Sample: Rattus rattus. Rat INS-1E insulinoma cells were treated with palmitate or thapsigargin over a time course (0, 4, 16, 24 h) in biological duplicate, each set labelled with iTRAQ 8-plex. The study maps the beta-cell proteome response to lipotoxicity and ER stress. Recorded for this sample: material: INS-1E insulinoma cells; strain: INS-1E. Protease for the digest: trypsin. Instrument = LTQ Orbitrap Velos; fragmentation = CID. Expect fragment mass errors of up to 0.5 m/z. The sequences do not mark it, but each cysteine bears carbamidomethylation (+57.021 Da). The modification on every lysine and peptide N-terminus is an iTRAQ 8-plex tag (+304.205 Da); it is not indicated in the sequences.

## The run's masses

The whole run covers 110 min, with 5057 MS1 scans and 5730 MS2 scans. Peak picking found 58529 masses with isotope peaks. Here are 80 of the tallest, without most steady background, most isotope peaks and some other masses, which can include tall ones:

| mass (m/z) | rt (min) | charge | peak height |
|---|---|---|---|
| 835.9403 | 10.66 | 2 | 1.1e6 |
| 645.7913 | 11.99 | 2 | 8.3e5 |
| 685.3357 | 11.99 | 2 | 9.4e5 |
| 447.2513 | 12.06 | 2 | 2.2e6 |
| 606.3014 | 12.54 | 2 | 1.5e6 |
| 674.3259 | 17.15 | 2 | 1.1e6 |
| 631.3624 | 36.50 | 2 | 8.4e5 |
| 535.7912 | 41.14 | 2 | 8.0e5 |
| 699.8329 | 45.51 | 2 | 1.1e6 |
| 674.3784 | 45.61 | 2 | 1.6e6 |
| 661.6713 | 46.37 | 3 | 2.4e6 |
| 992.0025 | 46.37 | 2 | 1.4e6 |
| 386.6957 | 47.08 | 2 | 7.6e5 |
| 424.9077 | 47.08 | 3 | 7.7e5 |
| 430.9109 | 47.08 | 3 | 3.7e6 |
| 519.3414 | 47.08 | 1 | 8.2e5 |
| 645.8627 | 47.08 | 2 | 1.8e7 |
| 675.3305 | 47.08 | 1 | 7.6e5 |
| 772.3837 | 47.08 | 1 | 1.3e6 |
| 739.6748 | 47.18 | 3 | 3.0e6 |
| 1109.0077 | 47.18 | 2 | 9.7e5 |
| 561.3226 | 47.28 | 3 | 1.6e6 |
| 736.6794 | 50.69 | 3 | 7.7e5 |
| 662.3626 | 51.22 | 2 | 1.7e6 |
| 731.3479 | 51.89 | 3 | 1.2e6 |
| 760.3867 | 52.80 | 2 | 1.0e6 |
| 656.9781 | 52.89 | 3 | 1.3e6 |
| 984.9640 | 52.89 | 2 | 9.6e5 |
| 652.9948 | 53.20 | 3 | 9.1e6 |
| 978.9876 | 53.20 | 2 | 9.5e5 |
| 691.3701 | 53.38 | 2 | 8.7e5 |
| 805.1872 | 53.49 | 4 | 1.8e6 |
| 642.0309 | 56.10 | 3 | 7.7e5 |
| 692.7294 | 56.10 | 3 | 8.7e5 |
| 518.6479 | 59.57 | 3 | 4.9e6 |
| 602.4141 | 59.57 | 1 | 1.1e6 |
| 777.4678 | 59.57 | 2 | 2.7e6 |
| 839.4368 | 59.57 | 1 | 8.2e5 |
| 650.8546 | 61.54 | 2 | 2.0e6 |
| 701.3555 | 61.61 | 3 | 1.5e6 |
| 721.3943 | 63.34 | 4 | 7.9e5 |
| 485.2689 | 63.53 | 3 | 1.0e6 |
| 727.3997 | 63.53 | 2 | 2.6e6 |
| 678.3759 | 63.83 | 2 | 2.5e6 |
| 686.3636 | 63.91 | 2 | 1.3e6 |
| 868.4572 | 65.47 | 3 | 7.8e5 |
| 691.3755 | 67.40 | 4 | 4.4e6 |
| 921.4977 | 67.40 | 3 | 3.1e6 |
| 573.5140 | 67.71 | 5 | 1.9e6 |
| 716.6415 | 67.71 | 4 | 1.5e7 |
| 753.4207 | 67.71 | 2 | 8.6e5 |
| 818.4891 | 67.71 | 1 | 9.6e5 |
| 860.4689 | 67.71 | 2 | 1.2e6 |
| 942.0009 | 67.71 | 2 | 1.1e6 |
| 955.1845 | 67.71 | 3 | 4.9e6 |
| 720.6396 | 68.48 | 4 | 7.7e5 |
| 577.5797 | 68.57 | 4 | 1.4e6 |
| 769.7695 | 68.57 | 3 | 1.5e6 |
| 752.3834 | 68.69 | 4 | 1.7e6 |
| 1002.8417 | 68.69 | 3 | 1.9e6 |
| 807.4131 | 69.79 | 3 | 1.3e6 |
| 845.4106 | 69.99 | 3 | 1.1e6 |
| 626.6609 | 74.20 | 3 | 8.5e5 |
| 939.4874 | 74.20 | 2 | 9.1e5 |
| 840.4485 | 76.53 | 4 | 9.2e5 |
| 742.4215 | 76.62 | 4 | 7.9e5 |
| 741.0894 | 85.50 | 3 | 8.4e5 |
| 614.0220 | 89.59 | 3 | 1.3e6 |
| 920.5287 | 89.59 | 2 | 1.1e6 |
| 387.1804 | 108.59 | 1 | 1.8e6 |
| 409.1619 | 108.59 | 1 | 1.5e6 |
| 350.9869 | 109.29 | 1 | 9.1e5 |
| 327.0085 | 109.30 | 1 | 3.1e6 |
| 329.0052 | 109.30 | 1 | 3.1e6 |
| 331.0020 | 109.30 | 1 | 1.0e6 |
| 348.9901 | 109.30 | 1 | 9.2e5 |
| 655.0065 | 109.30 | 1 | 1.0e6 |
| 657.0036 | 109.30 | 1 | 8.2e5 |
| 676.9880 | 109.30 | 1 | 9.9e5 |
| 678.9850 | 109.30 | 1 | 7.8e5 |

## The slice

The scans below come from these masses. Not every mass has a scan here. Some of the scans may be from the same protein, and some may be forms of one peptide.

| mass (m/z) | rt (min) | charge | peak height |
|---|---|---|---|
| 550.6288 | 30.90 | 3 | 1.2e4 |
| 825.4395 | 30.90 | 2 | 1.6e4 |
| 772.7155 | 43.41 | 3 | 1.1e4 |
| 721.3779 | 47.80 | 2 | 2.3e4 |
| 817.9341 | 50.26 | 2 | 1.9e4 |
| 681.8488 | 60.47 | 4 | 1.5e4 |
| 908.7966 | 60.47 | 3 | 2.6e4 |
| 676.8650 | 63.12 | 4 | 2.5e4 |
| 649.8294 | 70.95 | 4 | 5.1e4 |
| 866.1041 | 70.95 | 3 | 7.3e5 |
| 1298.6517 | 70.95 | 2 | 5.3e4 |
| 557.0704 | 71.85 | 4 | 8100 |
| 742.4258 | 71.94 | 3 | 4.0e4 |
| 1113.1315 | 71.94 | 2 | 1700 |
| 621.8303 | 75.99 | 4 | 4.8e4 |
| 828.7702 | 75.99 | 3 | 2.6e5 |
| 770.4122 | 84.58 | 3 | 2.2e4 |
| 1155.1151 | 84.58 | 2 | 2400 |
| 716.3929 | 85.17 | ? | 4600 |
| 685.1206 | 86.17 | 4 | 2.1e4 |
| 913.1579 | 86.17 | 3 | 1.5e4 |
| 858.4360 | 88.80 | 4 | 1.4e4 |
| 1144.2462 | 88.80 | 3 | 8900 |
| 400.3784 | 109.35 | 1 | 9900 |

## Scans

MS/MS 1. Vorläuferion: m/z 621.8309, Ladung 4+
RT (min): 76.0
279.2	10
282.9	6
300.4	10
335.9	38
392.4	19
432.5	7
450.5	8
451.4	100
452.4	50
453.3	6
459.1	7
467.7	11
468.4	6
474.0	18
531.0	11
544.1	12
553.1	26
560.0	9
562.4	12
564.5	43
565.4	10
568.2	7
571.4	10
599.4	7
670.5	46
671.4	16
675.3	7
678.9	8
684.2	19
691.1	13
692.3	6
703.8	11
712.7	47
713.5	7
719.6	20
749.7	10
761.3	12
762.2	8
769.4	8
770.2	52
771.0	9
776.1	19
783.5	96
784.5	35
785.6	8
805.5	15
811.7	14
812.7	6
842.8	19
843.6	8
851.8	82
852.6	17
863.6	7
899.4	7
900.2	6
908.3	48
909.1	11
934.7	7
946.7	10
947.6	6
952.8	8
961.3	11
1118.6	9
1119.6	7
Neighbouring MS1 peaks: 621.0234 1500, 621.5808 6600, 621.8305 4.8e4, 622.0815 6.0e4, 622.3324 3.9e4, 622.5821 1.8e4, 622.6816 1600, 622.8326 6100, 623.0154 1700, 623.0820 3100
ID: M(+15.99)FAIYDGFDGLANGQIK
Match probability: 99%
Peak annotations: y1 at 451.4, b4 at 783.5, y13 2+ at 851.8, y12 2+ at 770.2, y14 2+ at 908.3, y11 2+ at 712.7, b3 at 670.5, y2 at 564.5, b3 2+ at 335.9, b4 M+1 at 784.5, y8 2+ at 553.1, b10 2+ at 719.6, b4 2+ at 392.4, y10 2+ at 684.2, b11 2+ at 776.1, b5 2+ at 474.0, b3 M+1 at 671.4, b12 2+ at 811.7, b9 2+ at 691.1, b15 2+ at 961.3, b2 2+ at 300.4, y2 M+1 at 565.4, a2 at 571.4, b5 at 946.7, y4 at 749.7, b7 2+ at 560.0, b7 at 1118.6, b7 M+1 at 1119.6, b2 at 599.4, y5 2+ at 432.5, y6 at 934.7, y5 at 863.6, y2 2+ at 282.9, b5 M+1 at 947.6

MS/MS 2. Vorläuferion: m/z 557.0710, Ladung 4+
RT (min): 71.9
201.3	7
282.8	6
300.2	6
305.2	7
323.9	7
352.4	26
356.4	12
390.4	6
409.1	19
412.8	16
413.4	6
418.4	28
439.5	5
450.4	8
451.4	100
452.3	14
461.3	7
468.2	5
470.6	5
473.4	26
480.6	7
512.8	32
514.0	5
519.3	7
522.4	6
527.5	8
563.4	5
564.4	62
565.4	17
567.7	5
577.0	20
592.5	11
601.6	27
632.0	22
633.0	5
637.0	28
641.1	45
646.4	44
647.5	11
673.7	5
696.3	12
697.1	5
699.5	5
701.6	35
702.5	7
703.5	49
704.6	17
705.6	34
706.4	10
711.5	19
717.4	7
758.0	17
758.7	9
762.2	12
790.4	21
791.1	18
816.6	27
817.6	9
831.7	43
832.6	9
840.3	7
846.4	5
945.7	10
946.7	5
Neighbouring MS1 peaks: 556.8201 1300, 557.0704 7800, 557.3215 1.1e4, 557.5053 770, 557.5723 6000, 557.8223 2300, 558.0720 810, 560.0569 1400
ID: LEVGLEQQAELM(+15.99)LK
Match probability: 99%
Peak annotations: y1 at 451.4, y2 at 564.4, b4 at 703.5, y8 2+ at 641.1, b3 at 646.4, b12 2+ at 831.7, b10 2+ at 701.6, y9 2+ at 705.6, y6 2+ at 512.8, b9 2+ at 637.0, b1 at 418.4, b5 at 816.6, b8 2+ at 601.6, b6 2+ at 473.4, y8-H2O 2+ at 632.0, y11 2+ at 790.4, y7 2+ at 577.0, y3 at 711.5, b4 M+1 at 704.6, b11 2+ at 758.0, y2 M+1 at 565.4, y4 2+ at 412.8, y1 M+1 at 452.3, y3 2+ at 356.4, y10 2+ at 762.2, b8-H2O 2+ at 592.5, b3 M+1 at 647.5, b6 at 945.7, b5 M+1 at 817.6, a2 at 519.3, a1 at 390.4, y2 2+ at 282.8, b6 M+1 at 946.7

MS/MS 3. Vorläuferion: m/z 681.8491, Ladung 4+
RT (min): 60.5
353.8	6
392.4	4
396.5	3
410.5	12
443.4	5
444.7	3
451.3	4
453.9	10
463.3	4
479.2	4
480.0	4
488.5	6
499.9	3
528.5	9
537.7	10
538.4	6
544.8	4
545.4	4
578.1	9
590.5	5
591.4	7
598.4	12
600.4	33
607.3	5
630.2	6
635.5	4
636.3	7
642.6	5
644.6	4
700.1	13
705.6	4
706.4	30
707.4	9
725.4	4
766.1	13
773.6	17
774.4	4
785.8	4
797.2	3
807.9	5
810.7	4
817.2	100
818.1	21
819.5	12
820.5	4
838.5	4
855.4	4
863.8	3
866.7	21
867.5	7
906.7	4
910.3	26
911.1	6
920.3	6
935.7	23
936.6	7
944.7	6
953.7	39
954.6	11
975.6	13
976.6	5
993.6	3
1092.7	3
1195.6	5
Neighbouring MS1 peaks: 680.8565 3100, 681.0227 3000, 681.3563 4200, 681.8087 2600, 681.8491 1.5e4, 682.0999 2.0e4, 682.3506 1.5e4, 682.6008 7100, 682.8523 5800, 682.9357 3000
ID: SAQDLSSVSM(+15.99)DEVGIPLRNTER
Match probability: 99%
Peak annotations: y14 2+ at 817.2, y17 2+ at 953.7, b4 at 706.4, y16 2+ at 910.3, y15 2+ at 866.7, y13 2+ at 773.6, y12 2+ at 700.1, b7-H2O at 975.6, b5 2+ at 410.5, b5 at 819.5, b6 2+ at 453.9, y9 2+ at 528.5, y10 2+ or y15 3+ at 578.1, b4 M+1 at 707.4, b3 at 591.4, y11 2+ at 642.6, b5 M+1 at 820.5, b6 at 906.7, b2 at 463.3, b1 at 392.4, b8 at 1092.7, b7 at 993.6

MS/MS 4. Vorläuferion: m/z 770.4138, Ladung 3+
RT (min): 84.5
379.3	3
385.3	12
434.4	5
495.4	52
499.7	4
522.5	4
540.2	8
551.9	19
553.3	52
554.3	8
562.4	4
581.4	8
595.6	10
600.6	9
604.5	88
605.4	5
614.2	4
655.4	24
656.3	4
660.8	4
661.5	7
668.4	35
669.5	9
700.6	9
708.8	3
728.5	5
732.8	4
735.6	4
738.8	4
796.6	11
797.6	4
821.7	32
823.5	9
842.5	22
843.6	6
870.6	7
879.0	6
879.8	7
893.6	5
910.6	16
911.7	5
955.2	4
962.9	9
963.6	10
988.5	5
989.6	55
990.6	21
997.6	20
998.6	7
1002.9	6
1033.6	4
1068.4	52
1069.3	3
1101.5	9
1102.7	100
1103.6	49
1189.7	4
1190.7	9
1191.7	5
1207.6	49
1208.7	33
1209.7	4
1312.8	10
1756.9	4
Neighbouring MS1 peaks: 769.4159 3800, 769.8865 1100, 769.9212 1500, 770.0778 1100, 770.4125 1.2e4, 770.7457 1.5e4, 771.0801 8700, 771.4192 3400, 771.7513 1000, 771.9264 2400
ID: EFFNFLPLSNQDPAPIR
Match probability: 99%
Peak annotations: b6 at 1102.7, y11 2+ at 604.5, b5 at 989.6, y5 at 553.3, b5 2+ at 495.4, b16 2+ at 1068.4, y11 at 1207.6, b6 M+1 at 1103.6, y6 at 668.4, y11 M+1 at 1208.7, b11 2+ at 821.7, b4 at 842.5, b5 M+1 at 990.6, y9 at 997.6, b6 2+ at 551.9, y8 at 910.6, y3 at 385.3, y7 at 796.6, b8 at 1312.8, y11-H2O 2+ at 595.6, b7 2+ at 600.6, b14 2+ at 962.9, y11-NH3 at 1190.7, b9 2+ at 700.6, y6 M+1 at 669.5, y5 M+1 at 554.3, b2 at 581.4, y9 M+1 at 998.6, b4 M+1 at 843.6, b12 2+ at 879.0, y8 M+1 at 911.7, b3 at 728.5, b1 at 434.4, y11-NH3 M+1 at 1191.7, y8-NH3 at 893.6, y12 2+ at 660.8, y11-H2O at 1189.7, b12 at 1756.9, y9 2+ at 499.7, y7 M+1 at 797.6

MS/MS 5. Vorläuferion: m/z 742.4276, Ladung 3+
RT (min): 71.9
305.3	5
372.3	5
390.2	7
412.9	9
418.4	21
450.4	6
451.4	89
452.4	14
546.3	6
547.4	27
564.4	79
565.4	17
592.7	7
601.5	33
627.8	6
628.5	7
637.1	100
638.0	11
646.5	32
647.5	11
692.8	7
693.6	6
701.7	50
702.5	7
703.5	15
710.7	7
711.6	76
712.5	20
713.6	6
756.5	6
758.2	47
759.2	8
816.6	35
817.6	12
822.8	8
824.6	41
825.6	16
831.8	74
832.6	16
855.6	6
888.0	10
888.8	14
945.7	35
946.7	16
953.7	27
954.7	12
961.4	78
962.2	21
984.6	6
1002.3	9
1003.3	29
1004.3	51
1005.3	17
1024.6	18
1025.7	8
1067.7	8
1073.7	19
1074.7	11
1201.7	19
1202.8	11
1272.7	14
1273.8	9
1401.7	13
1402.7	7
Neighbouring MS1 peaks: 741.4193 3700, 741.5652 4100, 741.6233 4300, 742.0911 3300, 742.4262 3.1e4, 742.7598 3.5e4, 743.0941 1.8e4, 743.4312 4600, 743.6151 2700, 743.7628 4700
The same neutral mass as scan 2, at another charge and at about the same time. Shared peaks include that scan's b9 2+, b10 2+, b11 2+, b12 2+, y1, y2, y3 and y4 2+.
ID: LEVGLEQQAELM(+15.99)LK
Match probability: 99%
Peak annotations: b9 2+ at 637.1, y1 at 451.4, y2 at 564.4, y3 at 711.6, b12 2+ at 831.8, b10 2+ at 701.7, b11 2+ at 758.2, y4 at 824.6, b5 at 816.6, b6 at 945.7, b8 2+ at 601.5, b3 at 646.5, y5 at 953.7, b2 at 547.4, b1 at 418.4, y3 M+1 at 712.5, b8 at 1201.7, b7 at 1073.7, y6 at 1024.6, y2 M+1 at 565.4, b6 M+1 at 946.7, y4 M+1 at 825.6, b4 at 703.5, b9 at 1272.7, y1 M+1 at 452.4, b10 at 1401.7, y5 M+1 at 954.7, b5 M+1 at 817.6, b8 M+1 at 1202.8, b3 M+1 at 647.5, b7 M+1 at 1074.7, b13 2+ at 888.0, b9 M+1 at 1273.8, y4 2+ at 412.9, y6 M+1 at 1025.7, b8-H2O 2+ at 592.7, b10 M+1 at 1402.7

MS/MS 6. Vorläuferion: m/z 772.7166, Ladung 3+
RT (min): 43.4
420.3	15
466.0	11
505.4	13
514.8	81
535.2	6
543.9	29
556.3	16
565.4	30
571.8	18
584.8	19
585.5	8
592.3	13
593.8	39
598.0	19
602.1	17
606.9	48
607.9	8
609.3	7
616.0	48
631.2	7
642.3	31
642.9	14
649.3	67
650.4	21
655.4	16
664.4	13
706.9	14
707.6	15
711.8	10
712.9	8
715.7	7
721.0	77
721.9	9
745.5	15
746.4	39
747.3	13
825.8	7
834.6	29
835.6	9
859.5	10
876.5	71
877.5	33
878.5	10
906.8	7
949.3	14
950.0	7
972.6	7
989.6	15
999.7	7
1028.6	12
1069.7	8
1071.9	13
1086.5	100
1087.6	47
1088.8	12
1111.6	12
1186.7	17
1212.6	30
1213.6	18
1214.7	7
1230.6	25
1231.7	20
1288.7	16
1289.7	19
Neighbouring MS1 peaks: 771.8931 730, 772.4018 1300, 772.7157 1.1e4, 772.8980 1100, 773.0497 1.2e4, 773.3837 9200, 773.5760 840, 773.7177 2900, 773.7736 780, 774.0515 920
ID: DRYSSDTTPLLNGSSQDR
Match probability: 99%
Peak annotations: y10 at 1086.5, b6 2+ at 514.8, b10 2+ at 721.0, y8 at 876.5, y6 at 649.3, b8 2+ at 616.0, y10 M+1 at 1087.6, y14 2+ at 746.4, y8 M+1 at 877.5, b7 2+ at 565.4, b8-H2O at 1212.6, b12 2+ at 834.6, y10 2+ at 543.9, b8 at 1230.6, y6 M+1 at 650.4, b8 M+1 at 1231.7, b9-H2O 2+ at 655.4, y12 at 1288.7, y9 at 989.6, b1 at 420.3, y17 2+ at 949.3, y5 at 592.3, b9 2+ at 664.4, b17 2+ at 1071.9, y4 at 505.4, b6 at 1028.6, b7-H2O at 1111.6, y6-H2O at 631.2, y9-NH3 at 972.6, b14 2+ at 906.8, b15 2+ at 950.0

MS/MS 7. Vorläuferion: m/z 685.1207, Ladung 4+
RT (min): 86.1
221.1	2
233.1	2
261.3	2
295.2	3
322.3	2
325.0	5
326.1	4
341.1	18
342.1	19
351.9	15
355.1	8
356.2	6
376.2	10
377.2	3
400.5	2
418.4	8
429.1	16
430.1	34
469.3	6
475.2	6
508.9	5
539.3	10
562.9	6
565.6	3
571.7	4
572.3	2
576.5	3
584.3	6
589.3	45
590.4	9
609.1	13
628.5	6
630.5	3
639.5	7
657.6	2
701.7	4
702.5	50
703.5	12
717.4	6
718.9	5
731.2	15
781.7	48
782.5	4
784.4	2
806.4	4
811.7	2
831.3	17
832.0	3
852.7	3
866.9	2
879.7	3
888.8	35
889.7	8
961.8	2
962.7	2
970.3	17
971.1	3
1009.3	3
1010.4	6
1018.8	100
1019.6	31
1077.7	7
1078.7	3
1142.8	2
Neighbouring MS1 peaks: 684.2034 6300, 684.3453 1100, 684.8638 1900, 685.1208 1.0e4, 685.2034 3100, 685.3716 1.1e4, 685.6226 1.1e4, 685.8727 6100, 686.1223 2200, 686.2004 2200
ID: LGNLPYDVTEDSIKDFFR
Match probability: 99%
Peak annotations: y14 2+ at 1018.8, b4 at 702.5, y10 2+ at 781.7, b3 at 589.3, y12 2+ at 888.8, y11 2+ at 831.3, y13 2+ at 970.3, y9 2+ at 731.2, b4 2+ at 351.9, y7 2+ at 609.1, b4 M+1 at 703.5, b7 2+ at 539.3, b3 M+1 at 590.4, b1 at 418.4, b9 2+ at 639.5, y3 at 469.3, y4 at 584.3, y5 2+ at 508.9, y2 at 322.3, b6 at 962.7

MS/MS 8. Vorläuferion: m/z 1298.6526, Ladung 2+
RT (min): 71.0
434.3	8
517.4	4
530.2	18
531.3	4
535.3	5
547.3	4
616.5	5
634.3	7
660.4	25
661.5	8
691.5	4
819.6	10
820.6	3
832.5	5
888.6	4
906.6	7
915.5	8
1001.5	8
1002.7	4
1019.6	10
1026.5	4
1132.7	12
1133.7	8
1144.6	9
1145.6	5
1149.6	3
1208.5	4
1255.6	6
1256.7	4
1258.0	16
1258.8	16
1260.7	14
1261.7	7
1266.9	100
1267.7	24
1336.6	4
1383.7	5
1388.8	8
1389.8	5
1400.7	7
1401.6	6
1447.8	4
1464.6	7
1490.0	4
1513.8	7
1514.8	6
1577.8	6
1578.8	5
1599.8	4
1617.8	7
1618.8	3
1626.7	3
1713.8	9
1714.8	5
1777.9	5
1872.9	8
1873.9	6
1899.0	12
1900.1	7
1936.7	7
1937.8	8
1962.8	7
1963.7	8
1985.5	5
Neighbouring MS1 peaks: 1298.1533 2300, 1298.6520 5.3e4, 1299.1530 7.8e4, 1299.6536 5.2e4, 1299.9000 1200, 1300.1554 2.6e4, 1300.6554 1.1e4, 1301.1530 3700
ID: ETVGQSLLQQTQM(+15.99)GDIW(+31.99)PGR
Match probability: 85%
Peak annotations: y5 at 660.4, y4-NH3 at 530.2, b9 at 1260.7, b8 at 1132.7, b5 at 819.6, b7 at 1019.6, b7-H2O at 1001.5, y5 M+1 at 661.5, b8 M+1 at 1133.7, b1 at 434.3, b10 at 1388.8, b9 M+1 at 1261.7, y12 at 1464.6, b3 at 634.3, b6 at 906.6, b12 at 1617.8, y13 at 1577.8, y7 at 832.5, y15 at 1777.9, b10 M+1 at 1389.8, b2 at 535.3, y13 M+1 at 1578.8, b3-H2O at 616.5, b2-H2O at 517.4, b6-H2O at 888.6, y11 at 1336.6, y4-NH3 M+1 at 531.3, y12-NH3 at 1447.8, b12-H2O at 1599.8, y10 at 1208.5, b4 at 691.5, b11 at 1490.0, y4 at 547.3, b5 M+1 at 820.6, b12 M+1 at 1618.8

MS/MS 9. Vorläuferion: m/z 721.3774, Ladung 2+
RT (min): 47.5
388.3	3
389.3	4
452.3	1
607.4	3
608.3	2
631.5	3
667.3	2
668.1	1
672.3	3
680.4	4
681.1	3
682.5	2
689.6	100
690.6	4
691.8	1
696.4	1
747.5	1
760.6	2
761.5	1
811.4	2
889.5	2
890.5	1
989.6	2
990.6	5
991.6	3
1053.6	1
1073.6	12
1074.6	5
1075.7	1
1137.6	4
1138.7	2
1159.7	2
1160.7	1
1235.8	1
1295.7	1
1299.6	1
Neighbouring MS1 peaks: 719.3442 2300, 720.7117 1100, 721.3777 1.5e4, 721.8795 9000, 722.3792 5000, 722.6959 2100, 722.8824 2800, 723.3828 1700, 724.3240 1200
ID: M(+15.99)TEELETLR
Match probability: 90%
Peak annotations: y8 at 990.6, b7-NH3 at 1137.6, y3 at 389.3, y8 M+1 at 991.6, y5 at 631.5, b4 at 811.4, b7-NH3 M+1 at 1138.7, b3 at 682.5, b6 at 1053.6

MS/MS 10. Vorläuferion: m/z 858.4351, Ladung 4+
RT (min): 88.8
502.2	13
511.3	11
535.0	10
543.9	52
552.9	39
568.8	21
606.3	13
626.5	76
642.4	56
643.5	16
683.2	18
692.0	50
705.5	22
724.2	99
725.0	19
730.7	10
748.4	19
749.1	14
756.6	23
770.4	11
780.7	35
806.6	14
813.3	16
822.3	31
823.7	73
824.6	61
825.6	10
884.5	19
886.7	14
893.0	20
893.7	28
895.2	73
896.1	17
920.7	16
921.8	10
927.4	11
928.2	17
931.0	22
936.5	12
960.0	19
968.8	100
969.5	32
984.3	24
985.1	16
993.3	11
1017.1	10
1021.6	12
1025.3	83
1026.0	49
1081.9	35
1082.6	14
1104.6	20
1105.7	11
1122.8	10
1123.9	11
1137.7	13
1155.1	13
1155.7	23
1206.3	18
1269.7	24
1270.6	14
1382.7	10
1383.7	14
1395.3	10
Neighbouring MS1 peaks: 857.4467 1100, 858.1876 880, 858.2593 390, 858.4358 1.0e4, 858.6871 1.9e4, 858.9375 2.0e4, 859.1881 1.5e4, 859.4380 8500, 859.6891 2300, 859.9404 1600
ID: SVDVTNTTFLLM(+15.99)AASIYFHDQNPDAALR
Match probability: 99%
Peak annotations: y17 2+ at 968.8, y12 2+ at 724.2, y18 2+ at 1025.3, y14 2+ at 823.7, y16 2+ at 895.2, y6 at 642.4, y19 2+ at 1081.9, y13 2+ at 780.7, b16-H2O 2+ at 984.3, b9 at 1269.7, y7 at 756.6, b4 at 705.5, b14 2+ at 893.0, b8-H2O at 1104.6, y8 at 884.5, b6 at 920.7, y6 M+1 at 643.5, b5 at 806.6, b9 M+1 at 1270.6, b3 at 606.3, y20 2+ at 1155.1, b15 2+ at 936.5, b7 at 1021.6, b16 2+ at 993.3, b8 at 1122.8, b10 at 1382.7, b6 M+1 at 921.8, b22 2+ at 1395.3

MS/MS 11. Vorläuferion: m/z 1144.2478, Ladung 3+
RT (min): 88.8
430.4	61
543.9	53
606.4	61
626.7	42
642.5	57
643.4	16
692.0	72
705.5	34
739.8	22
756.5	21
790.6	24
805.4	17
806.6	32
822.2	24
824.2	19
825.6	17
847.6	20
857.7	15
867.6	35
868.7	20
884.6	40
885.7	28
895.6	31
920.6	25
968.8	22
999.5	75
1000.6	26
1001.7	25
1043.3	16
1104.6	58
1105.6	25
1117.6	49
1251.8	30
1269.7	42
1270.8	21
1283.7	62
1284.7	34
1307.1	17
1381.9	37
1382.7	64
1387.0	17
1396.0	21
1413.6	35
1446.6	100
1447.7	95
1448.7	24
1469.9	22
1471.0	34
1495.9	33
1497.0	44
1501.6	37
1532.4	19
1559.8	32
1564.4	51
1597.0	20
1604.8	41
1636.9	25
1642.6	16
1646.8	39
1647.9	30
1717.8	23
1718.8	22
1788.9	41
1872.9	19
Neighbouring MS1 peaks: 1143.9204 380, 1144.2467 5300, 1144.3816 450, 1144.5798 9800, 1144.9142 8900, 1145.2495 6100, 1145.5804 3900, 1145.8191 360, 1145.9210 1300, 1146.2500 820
Same neutral mass as scan 10, at another charge and at about the same time. Shared peaks include that scan's b6, b9, b10, y6, y7, y8, y14 2+ and y17 2+.
ID: SVDVTNTTFLLM(+15.99)AASIYFHDQNPDAALR
Match probability: 99%
Peak annotations: y12 at 1446.6, y12 M+1 at 1447.7, y9 at 999.5, b10 at 1382.7, y11 at 1283.7, y4 at 430.4, b3 at 606.4, b8-H2O at 1104.6, y6 at 642.5, b9 at 1269.7, y16 at 1788.9, y8 at 884.6, y14 at 1646.8, b24 2+ at 1501.6, y25 2+ at 1413.6, b4 at 705.5, y26 2+ at 1471.0, y11 M+1 at 1284.7, b11 at 1495.9, y13 at 1559.8, b5 at 806.6, y14 M+1 at 1647.9, y8 M+1 at 885.7, y9 M+1 at 1000.6, b6 at 920.6, b12 2+ at 822.2, y15 at 1717.8, y15 M+1 at 1718.8, y17 2+ at 968.8, b9 M+1 at 1270.8, y7 at 756.5, y14 2+ at 824.2, y6 M+1 at 643.4, b13 2+ at 857.7

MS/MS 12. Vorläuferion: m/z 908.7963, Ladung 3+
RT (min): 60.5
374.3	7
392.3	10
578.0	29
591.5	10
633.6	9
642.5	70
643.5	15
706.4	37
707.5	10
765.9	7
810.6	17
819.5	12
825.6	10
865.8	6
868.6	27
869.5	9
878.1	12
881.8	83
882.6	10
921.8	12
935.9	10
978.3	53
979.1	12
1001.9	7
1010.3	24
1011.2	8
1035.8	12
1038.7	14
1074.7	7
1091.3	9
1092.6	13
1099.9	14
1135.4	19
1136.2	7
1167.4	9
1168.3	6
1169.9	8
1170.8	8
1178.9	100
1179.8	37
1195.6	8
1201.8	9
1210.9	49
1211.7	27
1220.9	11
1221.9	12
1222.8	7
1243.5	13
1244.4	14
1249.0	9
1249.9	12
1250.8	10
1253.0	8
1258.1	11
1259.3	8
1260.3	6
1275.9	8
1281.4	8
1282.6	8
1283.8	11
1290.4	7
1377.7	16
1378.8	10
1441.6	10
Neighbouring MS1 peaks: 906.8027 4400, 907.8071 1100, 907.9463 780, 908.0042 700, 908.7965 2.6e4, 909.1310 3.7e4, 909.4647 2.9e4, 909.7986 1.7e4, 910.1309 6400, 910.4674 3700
Same neutral mass as scan 3, at another charge and at about the same time. Shared peaks include that scan's b1, b3, b4, b5, b8 and y11 2+.
ID: SAQDLSSVSM(+15.99)DEVGIPLRNTER
Match probability: 90%
Peak annotations: y11 2+ at 642.5, b20 2+ at 1210.9, b4 at 706.4, y10 2+ or y15 3+ at 578.0, y7-NH3 at 868.6, y18 2+ at 1010.3, y9-NH3 at 1038.7, b8 at 1092.6, b5 at 819.5, y11 at 1283.8, b11 at 1441.6, b4 M+1 at 707.5, b1 at 392.3, b3 at 591.5, y7-NH3 M+1 at 869.5, y21 2+ at 1167.4, b21 2+ at 1275.9, b8-H2O at 1074.7

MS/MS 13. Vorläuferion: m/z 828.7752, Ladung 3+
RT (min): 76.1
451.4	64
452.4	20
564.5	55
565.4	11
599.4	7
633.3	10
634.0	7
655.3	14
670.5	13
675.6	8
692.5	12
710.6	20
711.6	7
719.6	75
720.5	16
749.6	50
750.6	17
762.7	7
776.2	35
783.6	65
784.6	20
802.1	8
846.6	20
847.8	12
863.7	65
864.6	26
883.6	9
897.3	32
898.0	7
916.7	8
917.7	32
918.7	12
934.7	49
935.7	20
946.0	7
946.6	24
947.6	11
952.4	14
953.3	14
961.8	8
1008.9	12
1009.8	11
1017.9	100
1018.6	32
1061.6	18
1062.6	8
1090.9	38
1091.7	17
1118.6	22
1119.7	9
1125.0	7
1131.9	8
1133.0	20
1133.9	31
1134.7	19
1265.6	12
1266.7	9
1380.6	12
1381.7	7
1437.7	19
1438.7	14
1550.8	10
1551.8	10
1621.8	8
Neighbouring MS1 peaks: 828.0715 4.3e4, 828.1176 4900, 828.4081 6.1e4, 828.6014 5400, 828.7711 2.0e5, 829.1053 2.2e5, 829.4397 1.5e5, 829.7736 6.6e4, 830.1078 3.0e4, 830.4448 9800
The same neutral mass as scan 1, at another charge and at about the same time. Shared peaks include scan 1's b7, b10 2+, b11 2+, y1, y2, y4, y5 and y6.
ID: M(+15.99)FAIYDGFDGLANGQIK
Match probability: 99%
Peak annotations: b16 2+ at 1017.9, b10 2+ at 719.6, y5 at 863.7, b4 at 783.6, y1 at 451.4, y2 at 564.5, y4 at 749.6, y6 at 934.7, b11 2+ at 776.2, y6-NH3 at 917.7, b14 2+ at 897.3, y5 M+1 at 864.6, b5 at 946.6, b7 at 1118.6, b4 M+1 at 784.6, y6 M+1 at 935.7, b10-H2O 2+ at 710.6, y5-NH3 at 846.6, b10 at 1437.7, b6 at 1061.6, y4 M+1 at 750.6, b10 M+1 at 1438.7, b3 at 670.5, y6-NH3 M+1 at 918.7, b8 at 1265.6, y3 at 692.5, y5-NH3 M+1 at 847.8, y2 M+1 at 565.4, b5 M+1 at 947.6, b11 M+1 at 1551.8, b11 at 1550.8, b8 2+ at 633.3, b7 M+1 at 1119.7, b8 M+1 at 1266.7, y6-H2O at 916.7, b12 at 1621.8, b6 M+1 at 1062.6, b2 at 599.4

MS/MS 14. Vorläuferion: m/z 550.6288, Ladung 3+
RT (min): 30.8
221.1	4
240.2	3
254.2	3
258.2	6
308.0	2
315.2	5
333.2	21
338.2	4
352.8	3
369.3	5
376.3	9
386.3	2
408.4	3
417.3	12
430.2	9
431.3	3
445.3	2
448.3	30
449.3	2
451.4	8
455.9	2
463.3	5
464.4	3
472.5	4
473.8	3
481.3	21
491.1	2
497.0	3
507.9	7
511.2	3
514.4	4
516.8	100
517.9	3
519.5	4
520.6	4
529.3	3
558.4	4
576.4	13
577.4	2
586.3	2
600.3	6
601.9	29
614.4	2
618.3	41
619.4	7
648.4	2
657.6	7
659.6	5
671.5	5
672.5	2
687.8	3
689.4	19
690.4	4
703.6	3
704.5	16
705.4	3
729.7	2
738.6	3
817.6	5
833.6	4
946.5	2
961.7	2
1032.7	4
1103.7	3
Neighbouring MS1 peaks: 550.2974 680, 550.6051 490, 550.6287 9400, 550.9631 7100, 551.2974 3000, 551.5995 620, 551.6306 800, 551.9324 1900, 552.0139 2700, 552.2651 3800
ID: ASIQEQAAVDGTR
Match probability: 99%
Peak annotations: b7 2+ at 516.8, y6 at 618.3, y4 at 448.3, b9 2+ at 601.9, b6 2+ at 481.3, y3 at 333.2, y7 at 689.4, b4 at 704.5, b3 at 576.4, b5 2+ at 417.3, b1 at 376.3, y4-H2O at 430.2, y6 M+1 at 619.4, y2-H2O at 258.2, b2 at 463.3, y8 at 817.6, y3-H2O at 315.2, b5 at 833.6, y7 M+1 at 690.4, b3-H2O at 558.4, b7 at 1032.7, b8 at 1103.7, b4 M+1 at 705.4, y9 2+ at 473.8, b3 M+1 at 577.4, b6 at 961.7, y9 at 946.5, b2-H2O at 445.3, y4 M+1 at 449.3

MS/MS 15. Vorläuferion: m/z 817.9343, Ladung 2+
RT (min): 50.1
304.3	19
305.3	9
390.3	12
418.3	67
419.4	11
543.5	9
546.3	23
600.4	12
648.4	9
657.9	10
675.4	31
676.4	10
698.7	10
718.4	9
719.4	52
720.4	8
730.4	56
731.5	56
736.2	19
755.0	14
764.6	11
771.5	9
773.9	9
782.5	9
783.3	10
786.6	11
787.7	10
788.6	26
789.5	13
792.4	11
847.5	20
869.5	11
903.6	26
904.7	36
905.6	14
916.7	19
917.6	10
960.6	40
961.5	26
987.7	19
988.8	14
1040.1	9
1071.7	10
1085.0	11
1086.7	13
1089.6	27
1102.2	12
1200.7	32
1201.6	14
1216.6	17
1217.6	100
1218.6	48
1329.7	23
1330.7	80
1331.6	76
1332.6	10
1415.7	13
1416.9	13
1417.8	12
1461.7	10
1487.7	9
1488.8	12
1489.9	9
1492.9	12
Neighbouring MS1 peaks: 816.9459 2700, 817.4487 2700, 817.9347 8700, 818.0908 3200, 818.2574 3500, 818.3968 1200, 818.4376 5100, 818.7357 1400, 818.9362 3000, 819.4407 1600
ID: IQELQASQEER
Match probability: 99%
Peak annotations: y10 at 1217.6, b1 at 418.3, y6 at 719.4, y10 M+1 at 1218.6, y8 at 960.6, y10-NH3 at 1200.7, b3 at 675.4, y9 at 1089.6, b4 at 788.6, y8 M+1 at 961.5, b2 at 546.3, y7 at 847.5, y2 at 304.3, b6 at 987.7, b5 at 916.7, y10-NH3 M+1 at 1201.6, b6 M+1 at 988.8, b4 M+1 at 789.5, a1 at 390.3, b1 M+1 at 419.4, b5 M+1 at 917.6, b3 M+1 at 676.4, y9-H2O at 1071.7, b4-NH3 at 771.5, y5 at 648.4, y6 M+1 at 720.4

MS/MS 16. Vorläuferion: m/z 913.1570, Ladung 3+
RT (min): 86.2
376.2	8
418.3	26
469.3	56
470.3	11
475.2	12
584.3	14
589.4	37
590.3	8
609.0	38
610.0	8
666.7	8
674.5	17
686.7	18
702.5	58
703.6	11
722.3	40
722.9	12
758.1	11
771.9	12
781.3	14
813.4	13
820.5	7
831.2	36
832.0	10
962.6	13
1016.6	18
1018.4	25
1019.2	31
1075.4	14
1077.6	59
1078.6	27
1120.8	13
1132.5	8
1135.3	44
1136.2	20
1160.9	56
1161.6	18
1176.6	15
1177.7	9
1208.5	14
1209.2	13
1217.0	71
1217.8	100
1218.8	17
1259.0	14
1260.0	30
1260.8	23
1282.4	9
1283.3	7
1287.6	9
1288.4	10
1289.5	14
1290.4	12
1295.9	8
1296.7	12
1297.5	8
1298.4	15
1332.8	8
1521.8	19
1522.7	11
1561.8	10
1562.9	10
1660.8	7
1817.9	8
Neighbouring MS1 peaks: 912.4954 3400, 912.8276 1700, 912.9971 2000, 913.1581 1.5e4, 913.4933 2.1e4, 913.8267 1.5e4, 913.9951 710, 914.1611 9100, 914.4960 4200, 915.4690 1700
The same neutral mass as scan 7, in a different charge state and at about the same time. Shared peaks include scan 7's b4, b6, y3, y4, y7 2+, y10 2+, y11 2+ and y14 2+.
ID: LGNLPYDVTEDSIKDFFR
Match probability: 99%
Peak annotations: b7 or b14 2+ at 1077.6, b4 at 702.5, y17 2+ at 1160.9, y3 at 469.3, b15 2+ at 1135.3, y7 2+ at 609.0, b3 at 589.4, y11 2+ at 831.2, b1 at 418.3, y14 2+ at 1018.4, b11 at 1521.8, y5 at 1016.6, b8 at 1176.6, y4 at 584.3, y15 2+ at 1075.4, b16 2+ at 1208.5, y10 2+ at 781.3, b6 at 962.6, b2 at 475.2, b11 M+1 at 1522.7, b4 M+1 at 703.6, y3 M+1 at 470.3, y10 at 1561.8, y10 M+1 at 1562.9, b8 M+1 at 1177.7, b17 2+ at 1282.4, b3 M+1 at 590.3, y16 2+ at 1132.5, y11 at 1660.8

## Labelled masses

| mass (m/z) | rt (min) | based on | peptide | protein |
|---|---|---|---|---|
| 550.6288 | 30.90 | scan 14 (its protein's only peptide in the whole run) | ASIQEQAAVDGTR | Golm1 (rests on one peptide) |
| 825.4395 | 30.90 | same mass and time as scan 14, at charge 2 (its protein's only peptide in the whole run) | ASIQEQAAVDGTR | Golm1 (rests on one peptide) |
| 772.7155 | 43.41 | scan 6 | DRYSSDTTPLLNGSSQDR | Gosr1 |
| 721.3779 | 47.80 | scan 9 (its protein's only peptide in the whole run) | M(+15.99)TEELETLR | Cdc42bpb (rests on one peptide) |
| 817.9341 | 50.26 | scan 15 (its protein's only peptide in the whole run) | IQELQASQEER | Mad1l1 (rests on one peptide) |
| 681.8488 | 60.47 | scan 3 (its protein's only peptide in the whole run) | SAQDLSSVSM(+15.99)DEVGIPLRNTER | Sorbs1 (rests on one peptide) |
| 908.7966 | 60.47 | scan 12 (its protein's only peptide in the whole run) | SAQDLSSVSM(+15.99)DEVGIPLRNTER | Sorbs1 (rests on one peptide) |
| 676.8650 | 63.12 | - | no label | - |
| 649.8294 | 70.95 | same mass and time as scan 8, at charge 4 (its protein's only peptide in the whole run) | ETVGQSLLQQTQM(+15.99)GDIW(+31.99)PGR | Sytl4 (rests on one peptide) |
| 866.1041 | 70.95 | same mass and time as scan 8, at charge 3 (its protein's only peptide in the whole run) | ETVGQSLLQQTQM(+15.99)GDIW(+31.99)PGR | Sytl4 (rests on one peptide) |
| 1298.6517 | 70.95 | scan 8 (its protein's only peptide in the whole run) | ETVGQSLLQQTQM(+15.99)GDIW(+31.99)PGR | Sytl4 (rests on one peptide) |
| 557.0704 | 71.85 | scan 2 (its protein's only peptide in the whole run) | LEVGLEQQAELM(+15.99)LK | Birc6 (rests on one peptide) |
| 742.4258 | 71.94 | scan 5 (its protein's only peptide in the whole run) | LEVGLEQQAELM(+15.99)LK | Birc6 (rests on one peptide) |
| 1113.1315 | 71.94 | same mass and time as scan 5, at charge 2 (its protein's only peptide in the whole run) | LEVGLEQQAELM(+15.99)LK | Birc6 (rests on one peptide) |
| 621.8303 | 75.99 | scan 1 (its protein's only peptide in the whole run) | M(+15.99)FAIYDGFDGLANGQIK | Pfkp (rests on one peptide) |
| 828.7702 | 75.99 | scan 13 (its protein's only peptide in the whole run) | M(+15.99)FAIYDGFDGLANGQIK | Pfkp (rests on one peptide) |
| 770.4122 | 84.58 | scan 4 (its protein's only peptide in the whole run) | EFFNFLPLSNQDPAPIR | Pccb (rests on one peptide) |
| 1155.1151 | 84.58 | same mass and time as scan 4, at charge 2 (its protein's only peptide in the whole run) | EFFNFLPLSNQDPAPIR | Pccb (rests on one peptide) |
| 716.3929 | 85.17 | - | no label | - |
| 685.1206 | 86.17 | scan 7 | LGNLPYDVTEDSIKDFFR | Eif4b |
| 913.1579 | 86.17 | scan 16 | LGNLPYDVTEDSIKDFFR | Eif4b |
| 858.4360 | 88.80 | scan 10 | SVDVTNTTFLLM(+15.99)AASIYFHDQNPDAALR | Coatomer subunit epsilon (A6KA60) |
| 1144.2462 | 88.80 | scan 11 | SVDVTNTTFLLM(+15.99)AASIYFHDQNPDAALR | Coatomer subunit epsilon (A6KA60) |
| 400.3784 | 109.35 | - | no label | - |